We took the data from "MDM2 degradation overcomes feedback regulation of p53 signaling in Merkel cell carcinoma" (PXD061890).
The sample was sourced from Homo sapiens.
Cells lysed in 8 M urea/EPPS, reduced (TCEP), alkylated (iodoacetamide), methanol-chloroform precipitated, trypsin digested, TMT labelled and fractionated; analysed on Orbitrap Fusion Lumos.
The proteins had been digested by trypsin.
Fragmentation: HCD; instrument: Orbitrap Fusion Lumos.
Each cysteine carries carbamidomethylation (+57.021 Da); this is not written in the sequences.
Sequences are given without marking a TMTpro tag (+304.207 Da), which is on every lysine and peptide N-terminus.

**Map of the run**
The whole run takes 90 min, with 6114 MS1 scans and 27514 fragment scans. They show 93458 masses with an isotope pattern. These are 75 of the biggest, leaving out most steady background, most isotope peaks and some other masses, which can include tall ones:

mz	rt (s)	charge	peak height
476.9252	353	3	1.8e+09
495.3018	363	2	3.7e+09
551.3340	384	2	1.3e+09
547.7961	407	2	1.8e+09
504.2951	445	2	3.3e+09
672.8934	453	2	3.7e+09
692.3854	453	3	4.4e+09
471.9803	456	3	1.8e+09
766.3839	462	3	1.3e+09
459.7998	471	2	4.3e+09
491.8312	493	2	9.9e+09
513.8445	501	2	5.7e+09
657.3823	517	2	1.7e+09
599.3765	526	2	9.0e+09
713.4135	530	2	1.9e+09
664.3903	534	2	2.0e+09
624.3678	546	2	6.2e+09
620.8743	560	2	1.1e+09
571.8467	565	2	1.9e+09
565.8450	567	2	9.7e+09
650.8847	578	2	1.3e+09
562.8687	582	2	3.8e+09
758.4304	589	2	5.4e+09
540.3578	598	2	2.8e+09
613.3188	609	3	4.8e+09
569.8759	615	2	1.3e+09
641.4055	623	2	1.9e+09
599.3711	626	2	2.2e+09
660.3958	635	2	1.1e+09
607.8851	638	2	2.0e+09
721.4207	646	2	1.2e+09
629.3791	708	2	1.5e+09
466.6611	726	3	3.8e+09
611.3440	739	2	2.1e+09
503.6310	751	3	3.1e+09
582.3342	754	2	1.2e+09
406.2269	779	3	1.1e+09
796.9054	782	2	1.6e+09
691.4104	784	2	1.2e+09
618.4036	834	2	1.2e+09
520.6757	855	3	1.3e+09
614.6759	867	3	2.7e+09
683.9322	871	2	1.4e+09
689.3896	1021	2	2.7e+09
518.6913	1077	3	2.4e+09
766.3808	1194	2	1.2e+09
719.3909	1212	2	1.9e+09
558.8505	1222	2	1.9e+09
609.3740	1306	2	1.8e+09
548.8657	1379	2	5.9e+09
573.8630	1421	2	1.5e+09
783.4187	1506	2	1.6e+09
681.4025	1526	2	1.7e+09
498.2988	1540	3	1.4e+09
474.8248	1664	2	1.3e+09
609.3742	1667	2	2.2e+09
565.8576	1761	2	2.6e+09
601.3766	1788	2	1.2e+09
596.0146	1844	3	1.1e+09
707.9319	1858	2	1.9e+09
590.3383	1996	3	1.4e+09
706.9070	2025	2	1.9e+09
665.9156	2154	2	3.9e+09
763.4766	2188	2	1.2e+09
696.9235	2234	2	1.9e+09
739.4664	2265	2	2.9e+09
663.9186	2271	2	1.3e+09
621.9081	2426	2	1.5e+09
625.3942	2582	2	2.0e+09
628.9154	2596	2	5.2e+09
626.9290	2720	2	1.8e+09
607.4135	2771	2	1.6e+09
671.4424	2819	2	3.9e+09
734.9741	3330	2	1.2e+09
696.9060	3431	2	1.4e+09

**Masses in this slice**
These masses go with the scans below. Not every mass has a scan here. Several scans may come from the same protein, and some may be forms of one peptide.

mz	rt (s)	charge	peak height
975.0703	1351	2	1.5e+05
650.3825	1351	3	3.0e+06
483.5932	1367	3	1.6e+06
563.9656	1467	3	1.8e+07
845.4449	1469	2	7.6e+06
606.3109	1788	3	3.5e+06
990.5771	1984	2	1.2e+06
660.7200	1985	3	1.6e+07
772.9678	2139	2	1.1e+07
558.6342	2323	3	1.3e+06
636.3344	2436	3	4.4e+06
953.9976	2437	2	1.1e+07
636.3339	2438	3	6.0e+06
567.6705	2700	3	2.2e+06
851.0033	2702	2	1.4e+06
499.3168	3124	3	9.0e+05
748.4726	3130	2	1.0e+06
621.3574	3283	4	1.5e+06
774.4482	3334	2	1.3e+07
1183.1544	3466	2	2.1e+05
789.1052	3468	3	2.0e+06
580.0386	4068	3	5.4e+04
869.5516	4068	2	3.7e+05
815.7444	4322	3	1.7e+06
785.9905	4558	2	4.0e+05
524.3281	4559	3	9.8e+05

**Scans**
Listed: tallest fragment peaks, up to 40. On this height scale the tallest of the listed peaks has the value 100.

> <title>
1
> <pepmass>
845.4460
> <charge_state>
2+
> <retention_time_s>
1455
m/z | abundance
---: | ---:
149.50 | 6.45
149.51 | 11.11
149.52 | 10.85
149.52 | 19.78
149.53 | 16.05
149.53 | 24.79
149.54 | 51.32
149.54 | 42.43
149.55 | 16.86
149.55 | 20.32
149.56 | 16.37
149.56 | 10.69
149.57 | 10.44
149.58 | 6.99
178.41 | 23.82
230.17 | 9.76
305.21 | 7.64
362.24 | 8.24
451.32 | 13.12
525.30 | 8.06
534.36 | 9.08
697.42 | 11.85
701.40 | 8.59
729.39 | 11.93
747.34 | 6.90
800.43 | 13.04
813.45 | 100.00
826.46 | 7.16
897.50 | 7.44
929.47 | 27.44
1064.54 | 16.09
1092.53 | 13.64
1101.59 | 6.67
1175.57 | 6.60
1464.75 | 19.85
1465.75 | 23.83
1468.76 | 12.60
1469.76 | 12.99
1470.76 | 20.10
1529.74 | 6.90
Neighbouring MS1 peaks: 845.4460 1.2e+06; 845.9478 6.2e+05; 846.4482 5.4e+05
Marked peaks: y1 +K 451.32, b1 +G 362.24, b2 +Y 525.30, b4 +GF 729.39, b5 +A 800.43, b6 +E 929.47, b7 +Y 1092.53, y2-CH4SO 534.36, y3-CH4SO 697.42, y4-CH4SO 826.46, y5-CH4SO 897.50, y7-CH4SO 1101.59, b8-CH4SO 1175.57, a4 701.40, a7 1064.54, precursor-CH4SO 2+ 813.45, whole tag 305.21
First choice: GYGFAEYM(ox)K, probability 90%
Protein: Isoform 2 of Ribonucleoprotein PTB-binding 1 (RAVER1, Q8IY67-2) (or a close relative)

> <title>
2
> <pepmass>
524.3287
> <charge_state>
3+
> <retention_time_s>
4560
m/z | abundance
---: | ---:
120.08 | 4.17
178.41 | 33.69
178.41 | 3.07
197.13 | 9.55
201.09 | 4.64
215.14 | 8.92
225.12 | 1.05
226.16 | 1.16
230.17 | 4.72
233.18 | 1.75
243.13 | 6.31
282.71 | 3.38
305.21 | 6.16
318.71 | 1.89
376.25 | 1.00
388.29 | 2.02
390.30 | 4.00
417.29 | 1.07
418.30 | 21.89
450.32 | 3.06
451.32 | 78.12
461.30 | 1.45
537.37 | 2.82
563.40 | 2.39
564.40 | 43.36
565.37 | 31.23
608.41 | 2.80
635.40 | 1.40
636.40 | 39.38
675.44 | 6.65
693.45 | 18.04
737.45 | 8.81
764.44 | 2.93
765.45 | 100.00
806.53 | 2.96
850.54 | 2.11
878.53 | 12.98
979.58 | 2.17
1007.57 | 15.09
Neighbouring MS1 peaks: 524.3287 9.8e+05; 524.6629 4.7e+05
Marked peaks: y1 +K 451.32, y1 2+ 226.16, y2 +I 564.40, y2 2+ 282.71, y3 +E 693.45, y4 +L 806.53, b1 +L 418.30, b2 +F 565.37, b3 +A 636.40, b4 +E 765.45, b5 +L 878.53, b6 +E 1007.57, y3-H2O 675.44, a1 390.30, a2 537.37, a3 608.41, a4 737.45, a5 850.54, a6 979.58, int(AE) 201.09, int(EL-CO) 215.14, int(EL-H2O) 225.12, int(EL) 243.13, F immonium 120.08, whole tag 305.21
First choice: LFAELEIK, probability 99%
Protein: DnaJ homolog subfamily C member 8 (DNAJC8, O75937)

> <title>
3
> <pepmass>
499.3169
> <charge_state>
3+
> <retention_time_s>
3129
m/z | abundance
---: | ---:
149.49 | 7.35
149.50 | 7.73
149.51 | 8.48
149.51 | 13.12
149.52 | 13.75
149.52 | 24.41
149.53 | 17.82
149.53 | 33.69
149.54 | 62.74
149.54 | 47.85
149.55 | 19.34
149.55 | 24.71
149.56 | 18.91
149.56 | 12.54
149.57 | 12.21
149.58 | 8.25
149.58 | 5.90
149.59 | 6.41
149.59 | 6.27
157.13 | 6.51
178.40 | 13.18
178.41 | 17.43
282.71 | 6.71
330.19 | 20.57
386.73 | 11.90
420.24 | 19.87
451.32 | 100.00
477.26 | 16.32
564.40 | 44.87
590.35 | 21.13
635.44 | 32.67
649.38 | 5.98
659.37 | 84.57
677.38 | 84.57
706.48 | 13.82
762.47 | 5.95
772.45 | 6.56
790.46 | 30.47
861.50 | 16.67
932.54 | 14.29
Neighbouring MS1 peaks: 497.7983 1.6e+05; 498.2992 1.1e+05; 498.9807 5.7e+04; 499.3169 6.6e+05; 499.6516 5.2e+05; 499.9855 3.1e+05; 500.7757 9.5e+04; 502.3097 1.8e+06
Marked peaks: y1 +K 451.32, y2 +L 564.40, y2 2+ 282.71, y3 +A 635.44, y4 +A 706.48, b1 +N(deam) 420.24, b2 +G 477.26, b3 +L 590.35, b4 +S 677.38, b5 +L 790.46, b6 +A 861.50, b7 +A 932.54, b4-H2O 659.37, b5-H2O 772.45, a4 649.38, a5 762.47
First choice: N(deam)GLSLAALK, probability 99%
Protein: Histone H1.5 (H1-5, P16401)

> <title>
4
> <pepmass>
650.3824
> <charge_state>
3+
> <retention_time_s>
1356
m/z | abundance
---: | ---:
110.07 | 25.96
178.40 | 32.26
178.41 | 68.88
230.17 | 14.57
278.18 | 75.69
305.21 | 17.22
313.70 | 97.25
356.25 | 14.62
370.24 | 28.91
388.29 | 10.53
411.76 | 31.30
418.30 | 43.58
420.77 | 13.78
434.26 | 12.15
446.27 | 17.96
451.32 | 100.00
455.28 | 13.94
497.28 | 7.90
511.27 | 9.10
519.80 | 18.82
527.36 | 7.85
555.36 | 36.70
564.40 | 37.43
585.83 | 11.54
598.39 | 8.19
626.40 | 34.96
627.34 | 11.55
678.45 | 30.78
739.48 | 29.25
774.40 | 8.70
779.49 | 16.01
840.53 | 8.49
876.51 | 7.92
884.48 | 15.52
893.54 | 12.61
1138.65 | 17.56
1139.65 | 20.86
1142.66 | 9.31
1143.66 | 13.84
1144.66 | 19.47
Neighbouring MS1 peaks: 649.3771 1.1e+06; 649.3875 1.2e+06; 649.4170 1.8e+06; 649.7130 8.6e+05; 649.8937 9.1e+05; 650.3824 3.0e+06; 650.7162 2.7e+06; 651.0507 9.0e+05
Marked peaks: y1 +K 451.32, y2 +L 564.40, y3 +N 678.45, y4 +T 779.49, y5 +N 893.54, b1 +I 418.30, b2 +H 555.36, b2 2+ 278.18, b3 +A 626.40, b3 2+ 313.70, b4 +L 739.48, b4 2+ 370.24, b5 +T 840.53, b5 2+ 420.77, b8 2+ +SEN 585.83, y5-NH3 876.51, b5-H2O 2+ 411.76, b6-H2O 2+ 455.28, b7-H2O 2+ 519.80, b9-H2O 2+ 627.34, a2 527.36, a3 598.39, H immonium 110.07, whole tag 305.21
First choice: IHALTSENTNLK, probability 99%
Protein: Uveal autoantigen with coiled-coil domains and ankyrin repeats (UACA, Q9BZF9)

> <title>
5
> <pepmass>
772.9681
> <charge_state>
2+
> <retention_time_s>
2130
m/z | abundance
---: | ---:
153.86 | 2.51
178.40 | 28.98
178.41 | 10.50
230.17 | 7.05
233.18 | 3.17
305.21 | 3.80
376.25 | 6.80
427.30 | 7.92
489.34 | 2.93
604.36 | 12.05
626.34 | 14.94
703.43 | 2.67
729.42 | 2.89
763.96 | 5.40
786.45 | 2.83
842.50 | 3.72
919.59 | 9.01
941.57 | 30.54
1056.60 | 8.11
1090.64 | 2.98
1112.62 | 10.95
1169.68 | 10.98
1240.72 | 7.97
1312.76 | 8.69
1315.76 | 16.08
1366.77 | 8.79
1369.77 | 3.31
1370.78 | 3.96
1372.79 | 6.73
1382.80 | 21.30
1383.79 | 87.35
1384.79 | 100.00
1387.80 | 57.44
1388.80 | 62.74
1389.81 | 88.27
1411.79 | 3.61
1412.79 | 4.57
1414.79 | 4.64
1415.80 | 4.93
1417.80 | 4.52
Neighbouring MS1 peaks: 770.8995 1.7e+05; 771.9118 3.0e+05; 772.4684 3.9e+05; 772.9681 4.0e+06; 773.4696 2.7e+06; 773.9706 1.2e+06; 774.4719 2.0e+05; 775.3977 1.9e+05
Marked peaks: -
First choice: no reliable match

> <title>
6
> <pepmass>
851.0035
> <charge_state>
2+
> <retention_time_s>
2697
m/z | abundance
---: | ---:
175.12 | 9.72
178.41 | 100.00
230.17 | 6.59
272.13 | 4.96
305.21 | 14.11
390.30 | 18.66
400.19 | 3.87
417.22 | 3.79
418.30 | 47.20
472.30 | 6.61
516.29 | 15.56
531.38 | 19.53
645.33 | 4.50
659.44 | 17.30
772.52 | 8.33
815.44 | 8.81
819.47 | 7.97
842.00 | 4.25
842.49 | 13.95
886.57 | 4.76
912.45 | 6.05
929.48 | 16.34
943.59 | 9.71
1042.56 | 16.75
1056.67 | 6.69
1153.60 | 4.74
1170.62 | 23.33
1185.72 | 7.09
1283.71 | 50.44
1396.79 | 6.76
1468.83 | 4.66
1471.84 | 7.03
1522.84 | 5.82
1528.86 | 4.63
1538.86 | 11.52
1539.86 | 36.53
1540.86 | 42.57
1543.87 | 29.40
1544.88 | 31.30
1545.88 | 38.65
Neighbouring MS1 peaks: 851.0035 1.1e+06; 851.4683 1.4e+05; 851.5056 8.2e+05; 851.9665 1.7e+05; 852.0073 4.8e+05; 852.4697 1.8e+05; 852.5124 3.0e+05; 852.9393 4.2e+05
Marked peaks: y1 +R 175.12, y3 +QN 417.22, y4 +V 516.29, y5 +E 645.33, y7 +GI 815.44, y8 +N 929.48, y9 +I 1042.56, y10 +Q 1170.62, y11 +I 1283.71, b1 +I 418.30, b2 +I 531.38, b3 +Q 659.44, b4 +I 772.52, b5 +N 886.57, b6 +G 943.59, b7 +I 1056.67, b8 +E 1185.72, y2-NH3 272.13, y3-NH3 400.19, y8-NH3 912.45, y10-NH3 1153.60, a1 390.30, precursor-H2O 2+ 842.00, precursor-NH3 2+ 842.49, whole tag 305.21
First choice: IIQINGIEVQNR, probability 99%
Protein: E3 ubiquitin-protein ligase PDZRN3 (PDZRN3, Q9UPQ7)

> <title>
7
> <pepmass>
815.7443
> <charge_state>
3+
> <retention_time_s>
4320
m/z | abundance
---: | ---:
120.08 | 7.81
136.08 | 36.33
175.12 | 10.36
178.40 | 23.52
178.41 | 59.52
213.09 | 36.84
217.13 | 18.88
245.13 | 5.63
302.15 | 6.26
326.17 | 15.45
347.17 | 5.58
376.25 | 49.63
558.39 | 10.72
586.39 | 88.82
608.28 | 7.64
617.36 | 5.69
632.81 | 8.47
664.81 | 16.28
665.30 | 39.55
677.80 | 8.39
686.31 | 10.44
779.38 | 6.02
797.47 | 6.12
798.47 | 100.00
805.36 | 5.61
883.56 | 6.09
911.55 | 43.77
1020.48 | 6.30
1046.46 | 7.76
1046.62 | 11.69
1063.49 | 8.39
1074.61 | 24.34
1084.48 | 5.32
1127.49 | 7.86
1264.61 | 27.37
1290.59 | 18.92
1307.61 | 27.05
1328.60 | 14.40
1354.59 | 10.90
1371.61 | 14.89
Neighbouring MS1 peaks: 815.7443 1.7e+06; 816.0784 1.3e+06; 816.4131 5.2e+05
Marked peaks: y1 +R 175.12, y3 +GD 347.17, y6 +GGF 608.28, y7 +G 665.30, y11 1127.49, y13 +PF 1371.61, y13 2+ 686.31, b1 +A 376.25, b3 +PL 586.39, b5 +PD 798.47, b6 +L 911.55, b7 +Y 1074.61, y8-NH3 805.36, y11-CH4SO 1063.49, y13-CH4SO 1307.61, y13-NH3 1354.59, y13-NH3 2+ 677.80, a3 558.39, a6 883.56, a7 1046.62, int(PD) 213.09, int(PF-CO) 217.13, int(PF) 245.13, int(PFG) 302.15, int(LPD) 326.17, F immonium 120.08, Y immonium 136.08
First choice: APLPDLYPFGTM(ox)R(cit)GGGFGDR, probability 90%
Protein: Probable ATP-dependent RNA helicase DDX17 (DDX17, Q92841)

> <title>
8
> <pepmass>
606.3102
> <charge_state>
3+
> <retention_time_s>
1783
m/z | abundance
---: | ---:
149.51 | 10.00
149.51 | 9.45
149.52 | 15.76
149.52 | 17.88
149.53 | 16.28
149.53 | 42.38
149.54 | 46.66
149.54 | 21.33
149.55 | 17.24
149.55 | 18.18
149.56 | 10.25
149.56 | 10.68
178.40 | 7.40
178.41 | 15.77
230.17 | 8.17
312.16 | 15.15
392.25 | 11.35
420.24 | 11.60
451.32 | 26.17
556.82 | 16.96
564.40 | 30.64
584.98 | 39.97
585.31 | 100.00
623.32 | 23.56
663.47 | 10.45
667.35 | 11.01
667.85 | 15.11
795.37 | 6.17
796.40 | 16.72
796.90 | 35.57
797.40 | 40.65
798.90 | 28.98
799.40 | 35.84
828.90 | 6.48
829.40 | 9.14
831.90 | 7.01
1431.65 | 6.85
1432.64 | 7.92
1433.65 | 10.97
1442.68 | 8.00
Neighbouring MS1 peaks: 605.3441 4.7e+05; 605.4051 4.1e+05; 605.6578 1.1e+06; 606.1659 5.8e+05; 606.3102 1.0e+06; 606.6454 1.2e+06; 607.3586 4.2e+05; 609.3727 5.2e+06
Marked peaks: -
First choice: unassigned

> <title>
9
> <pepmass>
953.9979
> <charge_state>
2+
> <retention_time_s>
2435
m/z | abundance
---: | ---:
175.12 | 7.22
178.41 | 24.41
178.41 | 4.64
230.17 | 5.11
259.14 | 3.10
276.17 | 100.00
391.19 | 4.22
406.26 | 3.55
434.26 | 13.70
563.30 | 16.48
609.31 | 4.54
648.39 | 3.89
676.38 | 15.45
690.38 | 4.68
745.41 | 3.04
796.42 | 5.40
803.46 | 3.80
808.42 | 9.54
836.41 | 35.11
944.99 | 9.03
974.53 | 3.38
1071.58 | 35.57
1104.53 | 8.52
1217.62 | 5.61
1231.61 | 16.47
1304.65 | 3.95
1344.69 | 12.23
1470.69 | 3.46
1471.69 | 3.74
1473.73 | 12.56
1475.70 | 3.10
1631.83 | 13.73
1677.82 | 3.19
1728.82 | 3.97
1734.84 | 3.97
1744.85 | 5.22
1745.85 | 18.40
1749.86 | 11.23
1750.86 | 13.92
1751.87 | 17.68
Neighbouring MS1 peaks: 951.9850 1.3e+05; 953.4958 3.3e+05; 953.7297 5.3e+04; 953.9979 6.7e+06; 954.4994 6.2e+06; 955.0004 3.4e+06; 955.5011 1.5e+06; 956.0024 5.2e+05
Marked peaks: y1 +R 175.12, y2 +T 276.17, y3 +D 391.19, y6 +SLV 690.38, y7 +L 803.46, y9 +GN 974.53, y10 +P 1071.58, y11 +C 1231.61, y12 +L 1344.69, y13 +E 1473.73, b1 +E 434.26, b2 +E 563.30, b3 +L 676.38, b4 +C 836.41, b7 +PGN 1104.53, b8 +L 1217.62, b9 +S 1304.65, b12 +LVD 1631.83, y2-NH3 259.14, a1 406.26, a3 648.39, a4 808.42, precursor-H2O 2+ 944.99
First choice: EELCPGNLSLVDTR, probability 99%
Protein: Lysine-specific demethylase RSBN1L (RSBN1L, Q6PCB5)

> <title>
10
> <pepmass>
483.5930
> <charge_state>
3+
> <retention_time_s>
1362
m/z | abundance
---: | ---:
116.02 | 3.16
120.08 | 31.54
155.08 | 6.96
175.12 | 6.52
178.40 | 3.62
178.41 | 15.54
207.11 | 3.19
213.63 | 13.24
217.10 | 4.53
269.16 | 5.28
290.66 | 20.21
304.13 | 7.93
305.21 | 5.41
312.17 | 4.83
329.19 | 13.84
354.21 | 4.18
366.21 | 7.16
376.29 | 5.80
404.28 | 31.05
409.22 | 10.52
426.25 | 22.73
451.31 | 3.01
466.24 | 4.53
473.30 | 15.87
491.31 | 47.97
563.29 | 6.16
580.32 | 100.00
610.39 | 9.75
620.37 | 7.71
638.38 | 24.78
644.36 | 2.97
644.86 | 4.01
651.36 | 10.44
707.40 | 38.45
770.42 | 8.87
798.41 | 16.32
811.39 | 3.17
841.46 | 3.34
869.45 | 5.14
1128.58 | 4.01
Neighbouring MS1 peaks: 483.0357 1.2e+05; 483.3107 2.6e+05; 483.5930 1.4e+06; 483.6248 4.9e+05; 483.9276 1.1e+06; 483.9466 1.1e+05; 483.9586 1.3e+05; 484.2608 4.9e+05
Marked peaks: y1 +R 175.12, y3 +PG 329.19, y4 +P 426.25, y4 2+ 213.63, y6 +PG 580.32, y6 2+ 290.66, y7 +A 651.36, y8 +C 811.39, b1 +V 404.28, b2 +S 491.31, b3 +F 638.38, b4 +C 798.41, b5 +A 869.45, y3-NH3 312.17, y4-NH3 409.22, y5-NH3 466.24, y6-NH3 563.29, b2-H2O 473.30, b3-H2O 620.37, a1 376.29, a3 610.39, a4 770.42, a5 841.46, int(PG) 155.08, F immonium 120.08, whole tag 305.21
First choice: VSFCAPGPPGR, probability 99%
Protein: Isoform 2 of Ribonucleoprotein PTB-binding 1 (RAVER1, Q8IY67-2) (or a close relative)

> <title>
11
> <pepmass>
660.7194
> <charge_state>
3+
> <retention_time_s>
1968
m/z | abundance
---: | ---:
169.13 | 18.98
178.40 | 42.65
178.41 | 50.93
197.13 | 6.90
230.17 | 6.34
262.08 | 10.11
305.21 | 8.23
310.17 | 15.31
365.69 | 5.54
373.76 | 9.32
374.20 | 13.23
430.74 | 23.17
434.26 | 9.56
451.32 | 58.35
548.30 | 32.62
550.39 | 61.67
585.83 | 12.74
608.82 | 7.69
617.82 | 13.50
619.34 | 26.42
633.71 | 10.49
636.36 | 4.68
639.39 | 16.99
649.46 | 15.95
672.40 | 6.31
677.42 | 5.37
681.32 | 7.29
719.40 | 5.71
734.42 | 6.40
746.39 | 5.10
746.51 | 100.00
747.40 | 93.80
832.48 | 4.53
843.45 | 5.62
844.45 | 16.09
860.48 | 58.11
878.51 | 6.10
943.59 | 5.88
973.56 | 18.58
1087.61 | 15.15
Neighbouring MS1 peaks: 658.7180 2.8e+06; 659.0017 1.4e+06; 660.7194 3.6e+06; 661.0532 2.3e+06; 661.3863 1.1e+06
Marked peaks: y1 +K 451.32, y2 +V 550.39, y3 +V 649.46, y4 +P 746.51, y4 2+ 373.76, b1 +E 434.26, b2 +N 548.30, b3 +A 619.34, b4 +Q 747.40, b5 +L 860.48, b6 +L 973.56, b7 +N 1087.61, y6-CH4SO 943.59, b5-NH3 843.45, a4 719.40, a5 832.48, precursor-CH4SO 3+ 639.39, int(PV-CO) 169.13, int(PV) 197.13, int(NM(ox)) 262.08, whole tag 305.21
First choice: ENAQLLNM(ox)PVVK, probability 99%
Protein: HAUS augmin-like complex subunit 3 (HAUS3, Q68CZ6)

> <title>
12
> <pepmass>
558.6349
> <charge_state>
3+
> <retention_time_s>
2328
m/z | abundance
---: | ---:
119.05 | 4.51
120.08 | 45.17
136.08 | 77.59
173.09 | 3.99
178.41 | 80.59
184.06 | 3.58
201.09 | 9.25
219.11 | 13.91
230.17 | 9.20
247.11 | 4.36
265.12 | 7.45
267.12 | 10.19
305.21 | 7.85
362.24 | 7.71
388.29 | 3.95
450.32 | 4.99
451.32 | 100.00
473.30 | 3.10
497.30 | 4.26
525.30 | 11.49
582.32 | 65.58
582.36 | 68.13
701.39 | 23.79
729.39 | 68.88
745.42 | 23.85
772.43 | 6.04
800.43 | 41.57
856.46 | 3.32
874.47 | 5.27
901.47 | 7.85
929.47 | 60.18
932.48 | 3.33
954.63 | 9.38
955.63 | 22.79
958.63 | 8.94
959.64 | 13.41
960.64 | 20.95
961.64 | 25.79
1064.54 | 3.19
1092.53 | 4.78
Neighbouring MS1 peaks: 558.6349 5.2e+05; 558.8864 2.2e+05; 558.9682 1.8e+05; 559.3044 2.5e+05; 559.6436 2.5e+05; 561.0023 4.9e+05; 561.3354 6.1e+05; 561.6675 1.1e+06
Relative to scan 1, the neutral mass is about 15.99 Da lighter. The peaks in common include that scan's b1, b2, b4, b5, b6, b7 and y1.
Marked peaks: y1 +K 451.32, y2 +M 582.36, y3 +Y 745.42, y4 +E 874.47, b1 +G 362.24, b2 +Y 525.30, b3 +G 582.32, b4 +F 729.39, b5 +A 800.43, b6 +E 929.47, b7 +Y 1092.53, y4-H2O 856.46, a2 497.30, a4 701.39, a5 772.43, a6 901.47, a7 1064.54, int(AE-CO) 173.09, int(AE) 201.09, int(FA) 219.11, F immonium 120.08, Y immonium 136.08, whole tag 305.21
First choice: GYGFAEYMK, probability 99%
Protein: Isoform 2 of Ribonucleoprotein PTB-binding 1 (RAVER1, Q8IY67-2) (or a close relative)

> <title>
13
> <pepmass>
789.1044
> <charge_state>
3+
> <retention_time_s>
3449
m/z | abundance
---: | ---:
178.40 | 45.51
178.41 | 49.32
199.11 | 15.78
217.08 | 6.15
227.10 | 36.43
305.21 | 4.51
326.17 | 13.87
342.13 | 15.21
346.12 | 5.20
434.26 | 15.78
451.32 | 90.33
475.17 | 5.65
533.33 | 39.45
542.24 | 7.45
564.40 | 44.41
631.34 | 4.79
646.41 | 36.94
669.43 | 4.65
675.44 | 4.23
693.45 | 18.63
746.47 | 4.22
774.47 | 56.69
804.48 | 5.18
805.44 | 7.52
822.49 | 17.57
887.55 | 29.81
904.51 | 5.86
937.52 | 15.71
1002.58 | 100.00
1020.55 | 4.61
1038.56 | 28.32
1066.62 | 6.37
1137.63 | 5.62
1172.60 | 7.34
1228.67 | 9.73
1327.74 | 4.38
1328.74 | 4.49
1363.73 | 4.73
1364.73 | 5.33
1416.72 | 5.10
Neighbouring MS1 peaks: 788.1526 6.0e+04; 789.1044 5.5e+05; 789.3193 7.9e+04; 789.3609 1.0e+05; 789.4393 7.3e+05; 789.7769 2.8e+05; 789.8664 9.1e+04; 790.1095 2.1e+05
Marked peaks: y1 +K 451.32, y2 +I 564.40, y3 +E 693.45, y4 +E 822.49, y5 +D 937.52, y6 +T 1038.56, y7 +V 1137.63, y9 +PE 1363.73, b1 +E 434.26, b2 +V 533.33, b3 +L 646.41, b4 +Q 774.47, b5 +I 887.55, b6 +D 1002.58, b8 +PE 1228.67, b9 +V 1327.74, y3-H2O 675.44, y4-H2O 804.48, y6-H2O 1020.55, a4 746.47, int(PE-CO) 199.11, int(TD) 217.08, int(PE) 227.10, int(IDP) 326.17, int(DPE) 342.13, int(TDE) 346.12, int(TDEE) 475.17, int(PEVTD) 542.24, whole tag 305.21, b9 isotope 1328.74, y9 isotope 1364.73
First choice: EVLQIDPEVTDEEIK, probability 99%
Protein: DnaJ homolog subfamily C member 8 (DNAJC8, O75937)

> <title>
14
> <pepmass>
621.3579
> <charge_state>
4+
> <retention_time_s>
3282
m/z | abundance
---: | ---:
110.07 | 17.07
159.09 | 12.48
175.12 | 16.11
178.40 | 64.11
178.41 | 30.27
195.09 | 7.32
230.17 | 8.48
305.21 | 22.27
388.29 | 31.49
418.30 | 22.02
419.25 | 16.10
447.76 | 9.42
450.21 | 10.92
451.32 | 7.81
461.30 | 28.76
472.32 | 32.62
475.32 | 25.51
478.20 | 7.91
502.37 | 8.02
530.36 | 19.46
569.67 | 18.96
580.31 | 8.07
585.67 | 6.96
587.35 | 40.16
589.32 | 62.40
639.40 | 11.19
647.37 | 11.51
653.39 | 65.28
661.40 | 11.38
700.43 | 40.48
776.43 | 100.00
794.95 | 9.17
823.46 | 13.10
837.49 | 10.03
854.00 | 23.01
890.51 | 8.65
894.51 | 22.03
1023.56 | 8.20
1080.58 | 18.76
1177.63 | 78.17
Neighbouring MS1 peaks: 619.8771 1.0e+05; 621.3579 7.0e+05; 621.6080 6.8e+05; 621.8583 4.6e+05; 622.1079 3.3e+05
Marked peaks: y1 +R 175.12, y4 +ALL 472.32, y5 +D 587.35, y6 +L 700.43, y7 +H 837.49, y7 2+ 419.25, y8 +G 894.51, y8 2+ 447.76, y9 +E 1023.56, y10 +G 1080.58, y11 +P 1177.63, y11 2+ 589.32, y13 2+ +PK 854.00, y13 3+ 569.67, b1 +L 418.30, b2 +G 475.32, b3 +W 661.40, b4 +D 776.43, b6 2+ +PK 653.39, b9 2+ +PGE 794.95, b10 2+ +G 823.46, y11-H2O 2+ 580.31, int(GH) 195.09, int(PGEGH) 478.20, int(PK-CO) 502.37, int(PK) 530.36, H immonium 110.07, W immonium 159.09, whole tag 305.21
First choice: LGWDPKPGEGHLDALLR, probability 99%
Protein: Puromycin-sensitive aminopeptidase (NPEPPS, P55786)

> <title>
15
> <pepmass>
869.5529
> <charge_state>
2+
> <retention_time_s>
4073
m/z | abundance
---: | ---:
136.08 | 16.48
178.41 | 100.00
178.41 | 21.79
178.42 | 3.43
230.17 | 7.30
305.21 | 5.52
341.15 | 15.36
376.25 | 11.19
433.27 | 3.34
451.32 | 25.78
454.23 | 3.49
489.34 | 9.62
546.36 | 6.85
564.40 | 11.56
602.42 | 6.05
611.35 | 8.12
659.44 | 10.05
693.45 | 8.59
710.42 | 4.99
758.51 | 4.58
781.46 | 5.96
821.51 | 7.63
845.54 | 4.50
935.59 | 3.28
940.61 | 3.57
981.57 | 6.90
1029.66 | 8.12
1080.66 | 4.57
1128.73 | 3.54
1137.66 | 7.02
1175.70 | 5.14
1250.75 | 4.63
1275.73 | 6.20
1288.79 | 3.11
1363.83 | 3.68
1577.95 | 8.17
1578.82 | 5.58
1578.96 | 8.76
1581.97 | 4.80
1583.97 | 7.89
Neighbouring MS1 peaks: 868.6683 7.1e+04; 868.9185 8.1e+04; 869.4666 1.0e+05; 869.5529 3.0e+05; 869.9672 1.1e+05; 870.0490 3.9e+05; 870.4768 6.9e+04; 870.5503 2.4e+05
Marked peaks: y1 +K 451.32, y2 +L 564.40, b1 +A 376.25, b2 +G 433.27, b3 +I 546.36, b4 +I 659.44, whole tag 305.21
First choice: AGIISTVEVLK, probability 98%
Protein: Puromycin-sensitive aminopeptidase (NPEPPS, P55786)

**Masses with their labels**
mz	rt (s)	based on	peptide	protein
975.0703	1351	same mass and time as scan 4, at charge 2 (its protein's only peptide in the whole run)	IHALTSENTNLK	UACA (rests on one peptide)
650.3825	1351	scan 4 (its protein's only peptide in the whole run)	IHALTSENTNLK	UACA (rests on one peptide)
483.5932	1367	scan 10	VSFCAPGPPGR	RAVER1 (or a close relative)
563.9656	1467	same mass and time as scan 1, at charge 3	GYGFAEYM(ox)K	RAVER1 (or a close relative)
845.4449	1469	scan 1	GYGFAEYM(ox)K	RAVER1 (or a close relative)
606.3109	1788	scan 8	no label	-
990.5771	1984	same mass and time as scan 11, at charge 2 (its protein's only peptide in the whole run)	ENAQLLNM(ox)PVVK	HAUS3 (rests on one peptide)
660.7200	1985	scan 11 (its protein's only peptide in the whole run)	ENAQLLNM(ox)PVVK	HAUS3 (rests on one peptide)
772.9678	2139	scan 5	no label	-
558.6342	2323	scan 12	GYGFAEYMK	RAVER1 (or a close relative)
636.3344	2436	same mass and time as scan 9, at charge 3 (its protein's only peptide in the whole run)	EELCPGNLSLVDTR	RSBN1L (rests on one peptide)
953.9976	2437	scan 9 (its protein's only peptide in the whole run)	EELCPGNLSLVDTR	RSBN1L (rests on one peptide)
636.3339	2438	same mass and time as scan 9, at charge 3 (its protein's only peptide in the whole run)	EELCPGNLSLVDTR	RSBN1L (rests on one peptide)
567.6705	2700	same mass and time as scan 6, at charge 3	IIQINGIEVQNR	PDZRN3
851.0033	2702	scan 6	IIQINGIEVQNR	PDZRN3
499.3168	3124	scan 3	N(deam)GLSLAALK	H1-5
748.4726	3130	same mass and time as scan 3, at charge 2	N(deam)GLSLAALK	H1-5
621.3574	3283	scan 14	LGWDPKPGEGHLDALLR	NPEPPS
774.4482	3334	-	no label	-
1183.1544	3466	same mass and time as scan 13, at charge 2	EVLQIDPEVTDEEIK	DNAJC8
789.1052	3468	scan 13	EVLQIDPEVTDEEIK	DNAJC8
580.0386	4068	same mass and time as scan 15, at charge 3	AGIISTVEVLK	NPEPPS
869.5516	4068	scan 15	AGIISTVEVLK	NPEPPS
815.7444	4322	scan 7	APLPDLYPFGTM(ox)R(cit)GGGFGDR	DDX17
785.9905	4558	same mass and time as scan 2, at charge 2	LFAELEIK	DNAJC8
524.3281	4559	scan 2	LFAELEIK	DNAJC8

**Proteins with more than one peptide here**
- Scans 1, 10 and 12: 2 peptides of Isoform 2 of Ribonucleoprotein PTB-binding 1 (RAVER1, Q8IY67-2). These scans cover residues 174-182 and 294-304 of its 739 residues. Each could also come from a close relative.
- Scans 2 and 13: 2 peptides of DnaJ homolog subfamily C member 8 (DNAJC8, O75937). These scans cover residues 60-74 and 169-176 of its 253 residues.
- Scans 14 and 15: 2 peptides of Puromycin-sensitive aminopeptidase (NPEPPS, P55786). These scans cover residues 628-638 and 690-706 of its 919 residues.